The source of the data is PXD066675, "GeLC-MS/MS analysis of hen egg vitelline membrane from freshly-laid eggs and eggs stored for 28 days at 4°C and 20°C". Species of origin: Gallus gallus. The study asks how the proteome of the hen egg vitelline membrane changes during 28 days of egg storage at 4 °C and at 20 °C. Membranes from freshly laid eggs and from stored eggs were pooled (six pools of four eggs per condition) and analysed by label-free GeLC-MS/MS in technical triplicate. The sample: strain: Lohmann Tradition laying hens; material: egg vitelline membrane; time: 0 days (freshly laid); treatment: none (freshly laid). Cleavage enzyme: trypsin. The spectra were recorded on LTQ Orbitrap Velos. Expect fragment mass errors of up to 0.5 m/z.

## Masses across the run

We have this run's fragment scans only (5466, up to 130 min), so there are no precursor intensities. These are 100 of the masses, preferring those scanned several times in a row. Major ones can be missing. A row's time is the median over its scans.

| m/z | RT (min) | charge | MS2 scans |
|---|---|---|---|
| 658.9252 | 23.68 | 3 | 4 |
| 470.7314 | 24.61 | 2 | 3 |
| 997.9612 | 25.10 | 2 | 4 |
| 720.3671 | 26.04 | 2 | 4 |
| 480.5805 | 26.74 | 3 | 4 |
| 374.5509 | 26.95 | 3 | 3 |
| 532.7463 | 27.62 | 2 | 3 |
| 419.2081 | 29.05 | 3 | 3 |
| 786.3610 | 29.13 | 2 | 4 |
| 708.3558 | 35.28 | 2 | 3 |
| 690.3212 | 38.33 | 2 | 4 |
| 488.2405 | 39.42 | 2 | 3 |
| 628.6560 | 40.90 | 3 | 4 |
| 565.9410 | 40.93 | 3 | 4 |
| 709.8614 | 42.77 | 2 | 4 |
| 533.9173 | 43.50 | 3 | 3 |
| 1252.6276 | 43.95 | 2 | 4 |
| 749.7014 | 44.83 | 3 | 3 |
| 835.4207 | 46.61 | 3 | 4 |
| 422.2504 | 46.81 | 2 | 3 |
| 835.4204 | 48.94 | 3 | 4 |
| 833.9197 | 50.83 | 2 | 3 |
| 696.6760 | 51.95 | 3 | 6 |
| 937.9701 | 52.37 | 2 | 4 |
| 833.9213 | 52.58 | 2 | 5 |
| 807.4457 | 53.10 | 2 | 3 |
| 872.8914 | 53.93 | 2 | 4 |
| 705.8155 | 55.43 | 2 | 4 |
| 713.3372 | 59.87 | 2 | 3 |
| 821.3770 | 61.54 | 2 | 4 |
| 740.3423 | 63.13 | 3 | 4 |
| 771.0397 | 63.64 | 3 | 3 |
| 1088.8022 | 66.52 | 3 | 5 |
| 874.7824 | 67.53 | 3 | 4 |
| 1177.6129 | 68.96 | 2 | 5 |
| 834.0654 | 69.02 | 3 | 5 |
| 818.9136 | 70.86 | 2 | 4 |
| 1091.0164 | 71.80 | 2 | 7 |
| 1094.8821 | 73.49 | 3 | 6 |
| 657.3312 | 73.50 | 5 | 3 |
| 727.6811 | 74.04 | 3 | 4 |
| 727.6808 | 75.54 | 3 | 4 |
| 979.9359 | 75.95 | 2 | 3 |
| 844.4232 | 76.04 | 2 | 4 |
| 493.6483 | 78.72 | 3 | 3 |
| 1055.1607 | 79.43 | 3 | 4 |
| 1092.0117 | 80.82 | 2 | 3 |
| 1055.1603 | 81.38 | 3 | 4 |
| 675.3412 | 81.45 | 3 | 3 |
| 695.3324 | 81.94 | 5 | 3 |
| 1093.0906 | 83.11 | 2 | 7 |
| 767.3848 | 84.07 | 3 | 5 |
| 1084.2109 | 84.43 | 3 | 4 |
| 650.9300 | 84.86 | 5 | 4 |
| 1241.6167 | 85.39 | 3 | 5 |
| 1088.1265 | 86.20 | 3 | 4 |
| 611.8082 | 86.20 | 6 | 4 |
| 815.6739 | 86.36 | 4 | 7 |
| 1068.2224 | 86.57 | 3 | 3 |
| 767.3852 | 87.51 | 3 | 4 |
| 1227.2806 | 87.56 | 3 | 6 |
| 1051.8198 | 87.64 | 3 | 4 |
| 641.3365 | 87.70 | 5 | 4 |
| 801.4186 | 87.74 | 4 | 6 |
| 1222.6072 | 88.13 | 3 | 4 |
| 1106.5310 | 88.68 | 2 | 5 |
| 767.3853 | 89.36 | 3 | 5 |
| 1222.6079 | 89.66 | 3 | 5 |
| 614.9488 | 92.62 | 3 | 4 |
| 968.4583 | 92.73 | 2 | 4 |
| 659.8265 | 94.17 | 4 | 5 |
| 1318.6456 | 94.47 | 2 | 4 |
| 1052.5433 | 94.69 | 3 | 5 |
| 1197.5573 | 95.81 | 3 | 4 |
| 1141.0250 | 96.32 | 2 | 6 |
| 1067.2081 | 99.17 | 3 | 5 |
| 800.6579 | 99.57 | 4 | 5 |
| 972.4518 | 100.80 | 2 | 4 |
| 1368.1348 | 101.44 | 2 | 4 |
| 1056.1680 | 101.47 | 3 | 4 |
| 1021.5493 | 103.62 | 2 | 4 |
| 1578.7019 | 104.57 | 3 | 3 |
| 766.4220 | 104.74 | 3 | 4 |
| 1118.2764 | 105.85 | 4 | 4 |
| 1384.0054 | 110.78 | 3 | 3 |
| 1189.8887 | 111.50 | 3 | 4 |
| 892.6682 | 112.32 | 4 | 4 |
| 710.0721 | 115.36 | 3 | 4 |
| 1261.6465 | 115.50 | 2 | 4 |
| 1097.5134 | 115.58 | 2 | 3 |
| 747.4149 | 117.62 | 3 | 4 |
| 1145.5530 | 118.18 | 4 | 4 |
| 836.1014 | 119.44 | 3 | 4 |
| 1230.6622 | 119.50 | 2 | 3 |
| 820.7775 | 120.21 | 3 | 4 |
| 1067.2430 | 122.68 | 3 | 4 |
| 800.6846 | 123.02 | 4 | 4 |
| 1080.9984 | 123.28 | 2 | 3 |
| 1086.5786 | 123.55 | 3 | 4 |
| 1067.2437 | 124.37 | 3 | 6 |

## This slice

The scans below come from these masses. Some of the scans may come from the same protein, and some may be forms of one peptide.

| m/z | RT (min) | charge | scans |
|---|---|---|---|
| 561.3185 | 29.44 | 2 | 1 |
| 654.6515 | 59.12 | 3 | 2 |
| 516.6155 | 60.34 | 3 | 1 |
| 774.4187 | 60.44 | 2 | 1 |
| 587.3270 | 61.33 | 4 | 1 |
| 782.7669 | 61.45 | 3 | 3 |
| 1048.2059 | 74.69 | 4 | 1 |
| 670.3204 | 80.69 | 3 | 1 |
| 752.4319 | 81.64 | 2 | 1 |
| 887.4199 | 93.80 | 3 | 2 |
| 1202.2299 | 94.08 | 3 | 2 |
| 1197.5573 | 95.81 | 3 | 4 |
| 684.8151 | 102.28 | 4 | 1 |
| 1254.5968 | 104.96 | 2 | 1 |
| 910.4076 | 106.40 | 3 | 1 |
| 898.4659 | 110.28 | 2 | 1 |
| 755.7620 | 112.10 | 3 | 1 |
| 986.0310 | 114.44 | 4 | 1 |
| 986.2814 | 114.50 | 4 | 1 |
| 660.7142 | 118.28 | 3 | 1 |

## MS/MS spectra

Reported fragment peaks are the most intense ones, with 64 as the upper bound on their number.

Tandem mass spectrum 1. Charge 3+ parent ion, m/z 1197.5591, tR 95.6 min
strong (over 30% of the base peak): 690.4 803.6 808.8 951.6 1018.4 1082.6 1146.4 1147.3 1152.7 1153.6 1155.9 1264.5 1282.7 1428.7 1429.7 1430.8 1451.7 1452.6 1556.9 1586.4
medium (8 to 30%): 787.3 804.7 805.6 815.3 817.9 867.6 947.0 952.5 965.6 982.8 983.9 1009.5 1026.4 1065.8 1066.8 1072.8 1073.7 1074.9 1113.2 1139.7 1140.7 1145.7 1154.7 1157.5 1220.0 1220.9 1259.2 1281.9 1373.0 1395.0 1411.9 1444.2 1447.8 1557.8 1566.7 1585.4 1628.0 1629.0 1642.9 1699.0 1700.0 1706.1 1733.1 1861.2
Putative peptide: HGLDNYRGYSLGNWVC[Carbamidomethyl]AAKFESNFNTQATNR
Certainty: 90%
Also possible: none found
Ion assignments: y6 = 690.4, b14(2+) = 817.9, b16(2+) = 947.0, y8 = 951.6, y8 iso1 = 952.5, b17(2+) = 982.8, b18(2+) = 1018.4, y9 = 1065.8, y9 iso1 = 1066.8, y18(2+) = 1072.8, b30(3+) = 1139.7, y10 = 1152.7, y10 iso1 = 1153.6, b20(2+) = 1155.9, b21(2+) = 1220.0, y11 = 1281.9, y12 = 1428.7, b13-H2O = 1429.7, b13-H2O iso1 = 1430.8, b13 = 1447.8, y13 = 1556.9, y13 iso1 = 1557.8, y14 = 1628.0, y14 iso1 = 1629.0, y15 or y29(2+) = 1699.0, b15 = 1733.1

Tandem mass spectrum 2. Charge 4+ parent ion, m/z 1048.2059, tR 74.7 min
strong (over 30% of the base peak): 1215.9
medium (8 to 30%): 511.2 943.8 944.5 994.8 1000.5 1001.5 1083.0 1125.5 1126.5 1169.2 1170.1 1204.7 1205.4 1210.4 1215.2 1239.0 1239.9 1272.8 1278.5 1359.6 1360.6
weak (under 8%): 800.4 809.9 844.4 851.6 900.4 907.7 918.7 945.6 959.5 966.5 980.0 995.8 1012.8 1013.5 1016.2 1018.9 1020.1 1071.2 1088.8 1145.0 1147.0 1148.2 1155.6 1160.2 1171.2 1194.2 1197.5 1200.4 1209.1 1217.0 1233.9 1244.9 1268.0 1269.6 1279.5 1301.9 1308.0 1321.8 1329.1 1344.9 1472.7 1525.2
Putative peptide: SGETTAPQRQSNSQYM[Oxidation]ASSYLSLSASDWSSHETYTC[Carbamidomethyl]R
Certainty: 90%
Also possible: none found
Ion assignments: y13(2+) = 800.4, y7 = 966.5, y17(2+) = 1000.5, y19(2+) or b11-H2O = 1125.5, b11-NH3 = 1126.5, y20(2+) = 1169.2, y21(2+) = 1204.7, y31(3+) = 1215.2, y32(3+) = 1239.0, y33(3+) = 1272.8, y22(2+) = 1278.5, y23(2+) = 1359.6, b14 = 1472.7

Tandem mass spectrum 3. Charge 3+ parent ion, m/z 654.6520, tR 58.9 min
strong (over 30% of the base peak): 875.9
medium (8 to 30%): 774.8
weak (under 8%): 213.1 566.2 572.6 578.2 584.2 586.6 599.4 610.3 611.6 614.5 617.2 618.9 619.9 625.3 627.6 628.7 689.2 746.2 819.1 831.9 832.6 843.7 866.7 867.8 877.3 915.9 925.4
Putative peptide: IVSDGNGM[Oxidation]NAWVAWRNR
Certainty: 90%
Also possible: none found
Ion assignments: y15(3+) = 584.2, y4-NH3 = 614.5, y16(3+) = 617.2, b7-H2O = 625.3, y11(2+) = 689.2, y12(2+) = 746.2, y13(2+) = 774.8, y14(2+) = 831.9, y15(2+) = 875.9, y16(2+) = 925.4

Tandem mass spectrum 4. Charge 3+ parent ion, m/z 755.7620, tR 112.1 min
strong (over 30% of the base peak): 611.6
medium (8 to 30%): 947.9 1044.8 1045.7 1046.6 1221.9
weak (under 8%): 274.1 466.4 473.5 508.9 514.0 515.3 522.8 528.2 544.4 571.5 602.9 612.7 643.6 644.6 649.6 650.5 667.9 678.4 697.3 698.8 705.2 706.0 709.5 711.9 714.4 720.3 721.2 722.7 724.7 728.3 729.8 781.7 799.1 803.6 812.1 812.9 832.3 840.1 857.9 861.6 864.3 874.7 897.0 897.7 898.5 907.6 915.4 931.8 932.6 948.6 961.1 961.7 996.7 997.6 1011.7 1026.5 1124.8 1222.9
Putative peptide: ERNFLGDVIPPGITIVAQAVR
Certainty: 99%
Also possible: none found
Ion assignments: b8(2+) = 466.4, y5 = 544.4, y12(2+) = 611.6, b13(2+) = 705.2, b15(2+) = 812.1, y8 = 857.9, b8 = 931.8, b19(2+) = 996.7, b9 = 1044.8, b9 iso1 = 1045.7, y12 = 1221.9, y12 iso1 = 1222.9

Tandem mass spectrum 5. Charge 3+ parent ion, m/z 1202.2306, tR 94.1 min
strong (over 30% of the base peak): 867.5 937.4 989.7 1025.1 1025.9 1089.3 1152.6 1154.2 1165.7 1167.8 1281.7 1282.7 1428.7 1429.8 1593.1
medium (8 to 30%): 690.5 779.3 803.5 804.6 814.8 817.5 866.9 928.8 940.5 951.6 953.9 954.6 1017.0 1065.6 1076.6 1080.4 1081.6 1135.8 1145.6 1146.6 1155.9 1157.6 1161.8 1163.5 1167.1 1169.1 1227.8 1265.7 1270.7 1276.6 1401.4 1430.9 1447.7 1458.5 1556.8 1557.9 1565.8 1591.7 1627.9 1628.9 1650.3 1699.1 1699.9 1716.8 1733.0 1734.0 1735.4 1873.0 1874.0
Against scan 1, the neutral mass is about 14.01 Da heavier. Recurring here: that scan's y6, y8, y9, y10, y11, y12, y13 and y14. Shifted by that mass, divided by the ion's charge: scan 1's b16(2+) to 953.9, b17(2+) to 989.7, b18(2+) to 1025.1.
Putative peptide: HGLDNYRGYSLGNWVC[Propionamide]AAKFESNFNTQATNR
Certainty: 90%
Also possible: none found
Ion assignments: y6 = 690.5, y14(2+) or y21(3+) = 814.8, b14(2+) = 817.5, b15(2+) = 866.9, y16(2+) = 937.4, y8 = 951.6, b16(2+) = 953.9, b17(2+) = 989.7, b18(2+) = 1025.1, y9 = 1065.6, b9 = 1076.6, b19(2+) = 1089.3, b10-H2O = 1145.6, y10 = 1152.6, b10 = 1163.5, b22(2+) = 1270.7, b11 = 1276.6, y11 = 1281.7, y11 iso1 = 1282.7, b24(2+) = 1401.4, y12 = 1428.7, y12 iso1 = 1429.8, b13 = 1447.7, b25(2+) = 1458.5, y13 = 1556.8, y13 iso1 = 1557.9, y27(2+) = 1591.7, y14 = 1627.9, y15 = 1699.1, y15 iso1 = 1699.9, b15 = 1733.0, b15 iso1 = 1734.0, y16 = 1873.0, y16 iso1 = 1874.0

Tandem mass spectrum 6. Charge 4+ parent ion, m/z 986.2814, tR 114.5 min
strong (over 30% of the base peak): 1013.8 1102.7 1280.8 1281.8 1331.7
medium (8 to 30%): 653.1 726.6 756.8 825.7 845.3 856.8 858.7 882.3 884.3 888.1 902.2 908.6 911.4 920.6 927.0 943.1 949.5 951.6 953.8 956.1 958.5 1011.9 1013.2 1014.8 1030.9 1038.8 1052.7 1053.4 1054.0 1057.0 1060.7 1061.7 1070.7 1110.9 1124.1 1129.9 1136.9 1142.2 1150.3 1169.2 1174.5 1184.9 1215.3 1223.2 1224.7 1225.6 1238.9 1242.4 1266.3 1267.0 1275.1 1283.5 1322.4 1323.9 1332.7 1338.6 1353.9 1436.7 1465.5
Putative peptide: SIDTVIKVPGVTLYYQGLRVPFTLPLGPSSSSYETR selected as M+1
Certainty: 45%
Also possible: SIDTVIKVPGVTLYYQ[Deamidated]GLRVPFTLPLGPSSSSYETR, probability 30%
Ion assignments, taking the likeliest candidate: b15(2+) = 825.7, b8 = 856.8, b9 = 953.8, y9 = 1013.8, y9 iso1 = 1014.8, y10-H2O or b19(2+) = 1052.7, y10 = 1070.7, b23(2+) = 1275.1, y12 = 1280.8, y12 iso1 = 1281.8, b13 = 1323.9, b24(2+) = 1331.7, b26(2+) = 1436.7

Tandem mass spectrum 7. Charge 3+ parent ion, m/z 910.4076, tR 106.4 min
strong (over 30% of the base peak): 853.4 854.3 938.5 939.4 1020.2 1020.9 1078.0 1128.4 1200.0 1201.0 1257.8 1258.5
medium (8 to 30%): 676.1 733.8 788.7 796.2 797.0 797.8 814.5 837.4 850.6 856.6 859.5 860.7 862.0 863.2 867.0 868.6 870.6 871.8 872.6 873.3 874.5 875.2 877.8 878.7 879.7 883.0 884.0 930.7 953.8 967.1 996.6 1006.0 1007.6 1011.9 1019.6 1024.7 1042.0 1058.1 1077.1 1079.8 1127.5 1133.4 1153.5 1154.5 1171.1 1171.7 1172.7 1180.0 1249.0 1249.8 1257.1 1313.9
Putative peptide: NTDGSTDYGILQINSRWWC[Carbamidomethyl]N[Deamidated]DGR
Certainty: 70%
Also possible: NTDGSTDYGILQIN[Deamidated]SRWWC[Carbamidomethyl]NDGR, probability 15%; NTDGSTDYGILQ[Deamidated]INSRWWC[Carbamidomethyl]NDGR, probability 10%
Ion assignments, taking the likeliest candidate: y12(2+) = 797.0, y13(2+) = 853.4, b16(2+) = 868.6, y15(2+) = 938.5, y16(2+) = 1020.2, y17(2+) = 1078.0, y18(2+) = 1128.4, y19(2+) = 1171.7, y20(2+) = 1200.0, y21(2+) = 1257.8

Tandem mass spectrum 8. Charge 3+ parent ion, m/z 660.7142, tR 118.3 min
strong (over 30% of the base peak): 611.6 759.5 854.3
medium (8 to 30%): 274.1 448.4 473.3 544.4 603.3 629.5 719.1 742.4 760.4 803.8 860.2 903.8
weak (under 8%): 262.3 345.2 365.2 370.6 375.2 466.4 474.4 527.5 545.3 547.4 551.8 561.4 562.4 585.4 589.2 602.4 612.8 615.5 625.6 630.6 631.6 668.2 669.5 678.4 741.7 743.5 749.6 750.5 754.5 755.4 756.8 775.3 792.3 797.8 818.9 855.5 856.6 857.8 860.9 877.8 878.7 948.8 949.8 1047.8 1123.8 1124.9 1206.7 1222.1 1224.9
Compared with scan 4, this peptide measures about 285.14 Da lighter. Shared peaks include scan 4's y5, y8 and y12(2+). Shifted by that mass, divided by the ion's charge: that scan's b9 to 759.5 (b7 here), b15(2+) to 669.5 (b13(2+) here), b19(2+) to 854.3 (b17(2+) here).
Putative peptide: NFLGDVIPPGITIVAQAVR
Certainty: 99%
Also possible: none found
Ion assignments: b2 = 262.3, y2 = 274.1, y3 = 345.2, b3 = 375.2, y4 = 473.3, y4 iso1 = 474.4, y5 = 544.4, y5 iso1 = 545.3, b5 = 547.4, y12(2+) = 611.6, b6-NH3 = 629.5, b6-NH3 iso1 = 630.6, y13(2+) = 668.2, b13(2+) = 669.5, b14(2+) = 719.1, b7-NH3 = 742.4, b7-NH3 iso1 = 743.5, b15(2+) = 754.5, b7 = 759.5, b7 iso1 = 760.4, y15(2+) = 775.3, y16(2+) = 803.8, b17(2+) = 854.3, b8 = 856.6, y8 = 857.8, y17(2+) = 860.2, b18(2+) = 903.8, b11 = 1123.8, y11 = 1124.9, b12 = 1224.9

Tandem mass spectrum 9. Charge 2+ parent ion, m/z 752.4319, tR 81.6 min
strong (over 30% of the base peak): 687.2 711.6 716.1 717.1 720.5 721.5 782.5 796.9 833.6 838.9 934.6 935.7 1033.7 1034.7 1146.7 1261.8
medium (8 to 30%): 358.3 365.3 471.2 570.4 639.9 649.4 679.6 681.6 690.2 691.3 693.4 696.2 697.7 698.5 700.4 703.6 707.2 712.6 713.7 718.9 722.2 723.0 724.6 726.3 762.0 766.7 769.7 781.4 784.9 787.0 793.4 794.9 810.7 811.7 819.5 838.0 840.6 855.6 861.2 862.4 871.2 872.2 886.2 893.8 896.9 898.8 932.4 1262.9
Putative peptide: NKDIVTIANAVFAK
Certainty: 99%
Also possible: none found
Ion assignments: b3 = 358.3, y3 = 365.3, b4 = 471.2, b5 = 570.4, y6 = 649.4, y7 = 720.5, y7 iso1 = 721.5, y8 = 833.6, b8 = 855.6, y9 = 934.6, y9 iso1 = 935.7, y10 = 1033.7, y10 iso1 = 1034.7, y11 = 1146.7, y12 = 1261.8, y12 iso1 = 1262.9

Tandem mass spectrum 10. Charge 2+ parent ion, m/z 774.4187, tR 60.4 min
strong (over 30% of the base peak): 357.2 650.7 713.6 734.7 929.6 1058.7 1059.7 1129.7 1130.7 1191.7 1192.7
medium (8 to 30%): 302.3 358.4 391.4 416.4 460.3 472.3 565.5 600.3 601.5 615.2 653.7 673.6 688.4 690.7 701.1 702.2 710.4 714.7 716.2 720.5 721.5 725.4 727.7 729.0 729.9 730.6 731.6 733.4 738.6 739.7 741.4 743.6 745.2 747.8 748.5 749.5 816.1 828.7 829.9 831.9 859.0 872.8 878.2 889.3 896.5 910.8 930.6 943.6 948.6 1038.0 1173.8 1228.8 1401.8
Putative peptide: FTAVAETDLKDPLK
Certainty: 99%
Also possible: none found
Ion assignments: b3-H2O = 302.3, y3 = 357.2, y3 iso1 = 358.4, a4 = 391.4, y4 or b5-H2O = 472.3, y10(2+) = 565.5, y5 = 600.3, y11(2+) = 615.2, y12(2+) = 650.7, y13(2+) = 701.1, y6 = 713.6, y6 iso1 = 714.7, b7 = 720.5, y7 = 828.7, y8 = 929.6, b9 = 948.6, y9 = 1058.7, y9 iso1 = 1059.7, y10 = 1129.7, y10 iso1 = 1130.7, b11-H2O = 1173.8, b11 = 1191.7, b11 iso1 = 1192.7, y11 = 1228.8, b13 = 1401.8

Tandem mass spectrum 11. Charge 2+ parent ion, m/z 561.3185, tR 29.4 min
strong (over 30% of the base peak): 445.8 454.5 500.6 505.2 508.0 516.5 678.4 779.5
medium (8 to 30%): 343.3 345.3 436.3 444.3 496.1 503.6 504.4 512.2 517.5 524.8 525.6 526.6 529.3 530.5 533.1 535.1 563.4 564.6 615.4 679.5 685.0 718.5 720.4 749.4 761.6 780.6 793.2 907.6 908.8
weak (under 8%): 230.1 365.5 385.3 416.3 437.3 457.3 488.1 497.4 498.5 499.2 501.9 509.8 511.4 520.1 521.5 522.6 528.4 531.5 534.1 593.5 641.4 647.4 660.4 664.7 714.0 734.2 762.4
Putative peptide: ITKTDFAGLR
Certainty: 99%
Also possible: none found
Ion assignments: b3 = 343.3, y3 = 345.3, b4 = 444.3, y8(2+) = 454.5, y9(2+) = 505.2, y5 = 563.4, y6-H2O = 660.4, y6 = 678.4, y6 iso1 = 679.5, y7 = 779.5, y7 iso1 = 780.6, y8 = 907.6

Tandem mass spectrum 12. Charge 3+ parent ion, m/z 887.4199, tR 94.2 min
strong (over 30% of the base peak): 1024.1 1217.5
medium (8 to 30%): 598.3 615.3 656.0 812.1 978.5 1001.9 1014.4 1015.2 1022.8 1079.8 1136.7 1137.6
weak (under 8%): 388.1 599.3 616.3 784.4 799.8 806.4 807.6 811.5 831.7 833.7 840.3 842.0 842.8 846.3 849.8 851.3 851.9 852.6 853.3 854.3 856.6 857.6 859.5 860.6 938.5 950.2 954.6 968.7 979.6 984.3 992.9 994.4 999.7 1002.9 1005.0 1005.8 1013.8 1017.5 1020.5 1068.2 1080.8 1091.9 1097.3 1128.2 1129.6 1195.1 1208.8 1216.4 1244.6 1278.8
Putative peptide: NLC[Carbamidomethyl]NIPC[Carbamidomethyl]SALLSSDITASVNC[Carbamidomethyl]AKK with an aluminium ion in place of three protons (+23.958 Da) (unlocalised)
Certainty: 40%
Also possible: none found
Ion assignments: b3 = 388.1, b5-NH3 = 598.3, b5-NH3 iso1 = 599.3, b5 = 615.3, b5 iso1 = 616.3, y7 = 806.4, y22(3+) = 812.1, y9 = 978.5, y9 iso1 = 979.6, y19-H2O(2+) = 1014.4, y20(2+) = 1079.8, y22(2+) = 1217.5

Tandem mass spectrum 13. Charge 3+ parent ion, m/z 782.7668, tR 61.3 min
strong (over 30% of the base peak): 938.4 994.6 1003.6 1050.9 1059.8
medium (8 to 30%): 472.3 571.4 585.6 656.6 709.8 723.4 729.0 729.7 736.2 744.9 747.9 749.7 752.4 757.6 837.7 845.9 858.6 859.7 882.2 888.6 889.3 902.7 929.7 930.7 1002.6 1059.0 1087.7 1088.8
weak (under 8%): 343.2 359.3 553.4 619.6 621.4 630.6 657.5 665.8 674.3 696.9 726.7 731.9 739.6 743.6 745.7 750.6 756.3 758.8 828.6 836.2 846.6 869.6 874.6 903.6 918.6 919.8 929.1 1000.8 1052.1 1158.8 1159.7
Putative peptide: TKIEVSEDGTKASAATTAILIAR
Certainty: 99%
Also possible: none found
Ion assignments: b3 = 343.2, y3 = 359.3, b4 or y4 = 472.3, b5-H2O = 553.4, b5 = 571.4, y5 = 585.6, b12-H2O(2+) = 621.4, y6 = 656.6, y6 iso1 = 657.5, b14(2+) = 709.8, b15-H2O(2+) = 736.2, y7-H2O = 739.6, b15(2+) = 744.9, y7 = 757.6, y7 iso1 = 758.8, b17(2+) = 845.9, y8 = 858.6, y8 iso1 = 859.7, y18(2+) = 888.6, y19(2+) or b19(2+) = 938.4, b20(2+) = 994.6, y10 = 1000.8, y20(2+) = 1002.6, b21(2+) = 1050.9, y11 = 1087.7, y11 iso1 = 1088.8, y12 = 1158.8, y12 iso1 = 1159.7

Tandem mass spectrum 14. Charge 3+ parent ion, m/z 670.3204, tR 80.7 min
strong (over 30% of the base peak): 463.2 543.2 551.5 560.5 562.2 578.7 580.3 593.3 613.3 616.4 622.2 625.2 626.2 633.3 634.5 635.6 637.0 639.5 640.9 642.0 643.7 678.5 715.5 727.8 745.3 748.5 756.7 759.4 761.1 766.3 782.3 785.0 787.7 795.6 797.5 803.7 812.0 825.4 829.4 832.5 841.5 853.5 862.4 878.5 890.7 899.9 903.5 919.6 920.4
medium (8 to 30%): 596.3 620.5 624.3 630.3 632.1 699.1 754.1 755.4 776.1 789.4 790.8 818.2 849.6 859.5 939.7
Putative peptide: EVVGSAEAGVDAASVSEEFR
Certainty: 90%
Also possible: none found
Ion assignments: b12(2+) or b6 = 543.2, y4 = 580.3, y11-H2O(2+) = 596.3, b14(2+) = 622.2, b16(2+) = 715.5, y6 = 766.3, y17(2+) = 841.5, y7 = 853.5

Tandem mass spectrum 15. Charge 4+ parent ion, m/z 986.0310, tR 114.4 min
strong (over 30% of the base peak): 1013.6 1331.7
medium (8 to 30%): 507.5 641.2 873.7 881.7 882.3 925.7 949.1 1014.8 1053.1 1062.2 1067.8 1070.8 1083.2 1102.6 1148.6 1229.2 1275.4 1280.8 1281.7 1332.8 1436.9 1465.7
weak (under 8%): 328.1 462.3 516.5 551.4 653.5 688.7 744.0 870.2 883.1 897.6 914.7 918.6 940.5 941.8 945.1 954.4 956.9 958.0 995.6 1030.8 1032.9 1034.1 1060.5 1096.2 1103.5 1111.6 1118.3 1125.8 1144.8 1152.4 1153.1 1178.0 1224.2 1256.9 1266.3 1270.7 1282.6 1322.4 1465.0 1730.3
Putative peptide: SIDTVIKVPGVTLYYQGLRVPFTLPLGPSSSSYETR
Certainty: 90%
Also possible: none found
Ion assignments: y9(2+) = 507.5, b5 = 516.5, y4-NH3 = 551.4, y12(2+) = 641.2, y16(2+) = 870.2, y23(3+) = 873.7, a9 = 925.7, y9-H2O = 995.6, y9 = 1013.6, y9 iso1 = 1014.8, b19(2+) = 1053.1, b30(3+) = 1067.8, y10 = 1070.8, b20(2+) = 1102.6, y12 = 1280.8, y12 iso1 = 1281.7, b24-H2O(2+) = 1322.4, b24(2+) = 1331.7, b27(2+) = 1465.0

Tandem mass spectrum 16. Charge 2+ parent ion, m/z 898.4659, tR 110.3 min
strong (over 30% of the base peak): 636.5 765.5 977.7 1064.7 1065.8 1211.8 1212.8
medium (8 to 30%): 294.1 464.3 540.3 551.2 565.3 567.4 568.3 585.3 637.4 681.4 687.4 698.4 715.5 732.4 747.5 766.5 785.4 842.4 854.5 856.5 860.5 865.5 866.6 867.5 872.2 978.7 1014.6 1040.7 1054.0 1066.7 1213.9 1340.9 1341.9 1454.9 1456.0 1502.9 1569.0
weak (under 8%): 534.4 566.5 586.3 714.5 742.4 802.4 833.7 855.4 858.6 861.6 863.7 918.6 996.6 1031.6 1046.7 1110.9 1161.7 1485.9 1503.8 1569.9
Putative peptide: LNNNEFSVLEATGIFK
Certainty: 99%
Also possible: none found
Ion assignments: y4 = 464.3, y5 = 565.3, y5 iso1 = 566.5, b5-H2O = 567.4, b5-NH3 = 568.3, b5 = 585.3, b5 iso1 = 586.3, y6 = 636.5, y6 iso1 = 637.4, b6-H2O = 714.5, b6-NH3 = 715.5, b6 = 732.4, y7-H2O = 747.5, y7 = 765.5, y7 iso1 = 766.5, b7-NH3 = 802.4, b8 = 918.6, y9 = 977.7, y9 iso1 = 978.7, b9-NH3 = 1014.6, b9 = 1031.6, y10-H2O = 1046.7, y10 = 1064.7, y10 iso1 = 1065.8, y11 = 1211.8, y11 iso1 = 1212.8, y12 = 1340.9, y12 iso1 = 1341.9, y13 = 1454.9, y13 iso1 = 1456.0, b14-NH3 = 1485.9, b14 = 1502.9, b14 iso1 = 1503.8, y14 = 1569.0, y14 iso1 = 1569.9

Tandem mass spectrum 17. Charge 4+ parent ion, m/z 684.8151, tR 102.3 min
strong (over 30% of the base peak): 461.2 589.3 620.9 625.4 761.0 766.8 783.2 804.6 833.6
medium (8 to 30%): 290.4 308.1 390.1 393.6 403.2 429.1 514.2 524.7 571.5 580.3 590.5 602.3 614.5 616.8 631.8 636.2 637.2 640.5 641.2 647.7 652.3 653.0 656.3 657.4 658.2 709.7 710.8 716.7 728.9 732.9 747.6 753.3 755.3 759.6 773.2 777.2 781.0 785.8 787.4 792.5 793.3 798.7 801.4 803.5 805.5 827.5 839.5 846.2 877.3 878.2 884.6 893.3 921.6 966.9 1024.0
Putative peptide: GYSLGN[Deamidated]WVC[Carbamidomethyl]AAKFESNFNTQATNR
Certainty: 35%
Also possible: GYSLGNWVC[Carbamidomethyl]AAKFESN[Deamidated]FNTQATNR, probability 25%; GYSLGNWVC[Carbamidomethyl]AAKFESNFN[Deamidated]TQATNR, probability 25%
Ion assignments, taking the likeliest candidate: b3 = 308.1, y3 = 390.1, b4-H2O or y7(2+) = 403.2, y4 = 461.2, y5 = 589.3, y5 iso1 = 590.5, y7 = 804.6, y7 iso1 = 805.5, b17(2+) = 966.9, b18(2+) = 1024.0

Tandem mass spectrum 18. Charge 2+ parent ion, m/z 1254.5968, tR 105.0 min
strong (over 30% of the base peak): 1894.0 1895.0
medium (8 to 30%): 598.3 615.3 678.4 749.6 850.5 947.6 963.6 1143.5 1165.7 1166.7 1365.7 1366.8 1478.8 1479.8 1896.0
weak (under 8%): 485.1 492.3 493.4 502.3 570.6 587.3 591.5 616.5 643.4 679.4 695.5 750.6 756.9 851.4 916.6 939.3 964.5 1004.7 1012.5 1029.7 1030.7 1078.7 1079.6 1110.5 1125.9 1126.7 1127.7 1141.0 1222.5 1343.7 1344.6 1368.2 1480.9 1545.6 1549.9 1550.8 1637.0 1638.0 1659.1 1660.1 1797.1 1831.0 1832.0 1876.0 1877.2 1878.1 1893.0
Putative peptide: NLC[Carbamidomethyl]NIPC[Carbamidomethyl]SALLSSDITASVNC[Carbamidomethyl]AK
Certainty: 99%
Also possible: none found
Ion assignments: b4-NH3 = 485.1, y4 = 492.3, y4 iso1 = 493.4, b4 = 502.3, a5 = 587.3, b5-NH3 = 598.3, b5 = 615.3, b5 iso1 = 616.5, y6 = 678.4, y6 iso1 = 679.4, b6-NH3 = 695.5, y7 = 749.6, y7 iso1 = 750.6, y8 = 850.5, y8 iso1 = 851.4, y18(2+) = 947.6, y9 = 963.6, y9 iso1 = 964.5, b9-H2O = 1012.5, y10 = 1078.7, b10-NH3 = 1126.7, b10 = 1143.5, y11 = 1165.7, y11 iso1 = 1166.7, b12 = 1343.7, y13 = 1365.7, y13 iso1 = 1366.8, y14 = 1478.8, y14 iso1 = 1479.8, y15 = 1549.9, y15 iso1 = 1550.8, y16 = 1637.0, y16 iso1 = 1638.0, y17 = 1797.1, b17 = 1831.0, b17 iso1 = 1832.0, y18-H2O = 1876.0, y18-H2O iso1 = 1877.2, y18 = 1894.0, y18 iso1 = 1895.0

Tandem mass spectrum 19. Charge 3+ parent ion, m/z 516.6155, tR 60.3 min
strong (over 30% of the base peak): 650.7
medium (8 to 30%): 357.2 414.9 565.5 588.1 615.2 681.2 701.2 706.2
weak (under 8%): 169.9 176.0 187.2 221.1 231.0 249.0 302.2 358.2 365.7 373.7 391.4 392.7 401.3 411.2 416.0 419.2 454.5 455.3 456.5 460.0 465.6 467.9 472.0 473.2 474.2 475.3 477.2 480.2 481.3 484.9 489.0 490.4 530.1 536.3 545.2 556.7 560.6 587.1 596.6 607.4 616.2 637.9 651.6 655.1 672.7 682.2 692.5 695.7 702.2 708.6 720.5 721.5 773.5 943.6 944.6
The same neutral mass as scan 10, in a different charge state and at about the same time. The peaks in common include scan 10's b7, y3, y10(2+), y11(2+) and y12(2+).
Putative peptide: FTAVAETDLKDPLK
Certainty: 99%
Also possible: none found
Ion assignments: a2 = 221.1, b2 = 249.0, b3-H2O = 302.2, y3 = 357.2, y3 iso1 = 358.2, y7(2+) = 414.9, b4 = 419.2, b5 = 490.4, y10(2+) = 565.5, y11(2+) = 615.2, y12(2+) = 650.7, y13(2+) or b13(2+) = 701.2, b7 = 720.5, b7 iso1 = 721.5

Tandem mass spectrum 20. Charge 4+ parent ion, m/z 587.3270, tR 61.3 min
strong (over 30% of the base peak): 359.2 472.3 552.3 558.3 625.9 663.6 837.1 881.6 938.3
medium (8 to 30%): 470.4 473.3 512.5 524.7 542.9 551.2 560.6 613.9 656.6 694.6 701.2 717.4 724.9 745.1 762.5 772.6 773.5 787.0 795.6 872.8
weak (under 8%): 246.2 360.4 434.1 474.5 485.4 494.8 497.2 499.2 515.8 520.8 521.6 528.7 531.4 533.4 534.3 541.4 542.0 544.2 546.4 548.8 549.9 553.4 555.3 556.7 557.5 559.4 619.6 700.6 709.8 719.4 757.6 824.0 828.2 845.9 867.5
The same neutral mass as scan 13, at another charge and at about the same time. The peaks in common include that scan's b15(2+), b17(2+) and y3.
Putative peptide: TKIEVSEDGTKASAATTAILIAR
Certainty: 99%
Also possible: none found
Ion assignments: y2 = 246.2, y3 = 359.2, y3 iso1 = 360.4, y4 or b4 = 472.3, y11(2+) = 544.2, y19(3+) or b19(3+) = 625.9, b20(3+) = 663.6, y14(2+) = 694.6, b22(3+) = 724.9, b15(2+) = 745.1, b16(2+) = 795.6, b17-H2O(2+) = 837.1, b17(2+) = 845.9, b18(2+) = 881.6, y19(2+) or b19(2+) = 938.3

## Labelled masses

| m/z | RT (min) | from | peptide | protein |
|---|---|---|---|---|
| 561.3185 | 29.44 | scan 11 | ITKTDFAGLR | SLIT2 |
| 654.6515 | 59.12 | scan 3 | IVSDGNGM[Oxidation]NAWVAWRNR | LYZ |
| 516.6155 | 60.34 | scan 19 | FTAVAETDLKDPLK | SERPINE2 |
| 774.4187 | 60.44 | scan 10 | FTAVAETDLKDPLK | SERPINE2 |
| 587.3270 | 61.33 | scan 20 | TKIEVSEDGTKASAATTAILIAR | SERPINE2 |
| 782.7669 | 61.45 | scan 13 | TKIEVSEDGTKASAATTAILIAR | SERPINE2 |
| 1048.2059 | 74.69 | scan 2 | SGETTAPQRQSNSQYM[Oxidation]ASSYLSLSASDWSSHETYTC[Carbamidomethyl]R | Ig lambda chain C region (P20763) |
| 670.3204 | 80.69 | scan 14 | EVVGSAEAGVDAASVSEEFR | SERPINB14 |
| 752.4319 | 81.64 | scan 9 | NKDIVTIANAVFAK | SERPINE2 |
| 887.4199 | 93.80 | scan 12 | NLC[Carbamidomethyl]NIPC[Carbamidomethyl]SALLSSDITASVNC[Carbamidomethyl]AKK with an aluminium ion in place of three protons (+23.958 Da) (unlocalised) (only a guess) | LYZ, if the peptide is right |
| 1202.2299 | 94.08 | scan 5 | HGLDNYRGYSLGNWVC[Propionamide]AAKFESNFNTQATNR | LYZ |
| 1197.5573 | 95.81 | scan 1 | HGLDNYRGYSLGNWVC[Carbamidomethyl]AAKFESNFNTQATNR | LYZ |
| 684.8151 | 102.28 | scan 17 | GYSLGN[Deamidated]WVC[Carbamidomethyl]AAKFESNFNTQATNR (site uncertain) | LYZ |
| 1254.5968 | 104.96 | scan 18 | NLC[Carbamidomethyl]NIPC[Carbamidomethyl]SALLSSDITASVNC[Carbamidomethyl]AK | LYZ |
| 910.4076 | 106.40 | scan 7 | NTDGSTDYGILQINSRWWC[Carbamidomethyl]N[Deamidated]DGR (site uncertain) | LYZ |
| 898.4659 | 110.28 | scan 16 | LNNNEFSVLEATGIFK | SLIT2 |
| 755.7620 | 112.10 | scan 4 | ERNFLGDVIPPGITIVAQAVR | VTG1 |
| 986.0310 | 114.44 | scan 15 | SIDTVIKVPGVTLYYQGLRVPFTLPLGPSSSSYETR | a variant or close relative of VTG1 |
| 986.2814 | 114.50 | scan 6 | SIDTVIKVPGVTLYYQGLRVPFTLPLGPSSSSYETR selected as M+1 (only a guess) | a variant or close relative of VTG1, if the peptide is right |
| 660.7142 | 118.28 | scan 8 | NFLGDVIPPGITIVAQAVR | VTG1 |

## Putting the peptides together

- Scans 1, 3, 5, 7, 17 and 18: 5 peptides of Lysozyme C (LYZ, P00698). These scans cover residues 33-86, 92-114 and 116-132 of its 147 residues. Scan 12 may belong here too.
- Scans 4, 8 and 15: 3 peptides of Vitellogenin-1 (VTG1, P87498) or of its close relatives. Scan 6 may belong here too.
- Scans 9, 10, 13, 19 and 20: 3 peptides of Serpin family E member 2 (SERPINE2, A0A8V1ACC3). These scans cover residues 166-179, 357-370 and 403-425 of its 458 residues.
- Scans 11 and 16: 2 peptides of Slit homolog 2 protein (SLIT2, A0A8V0Y6V4). These scans cover residues 69-78 and 535-550 of its 1533 residues.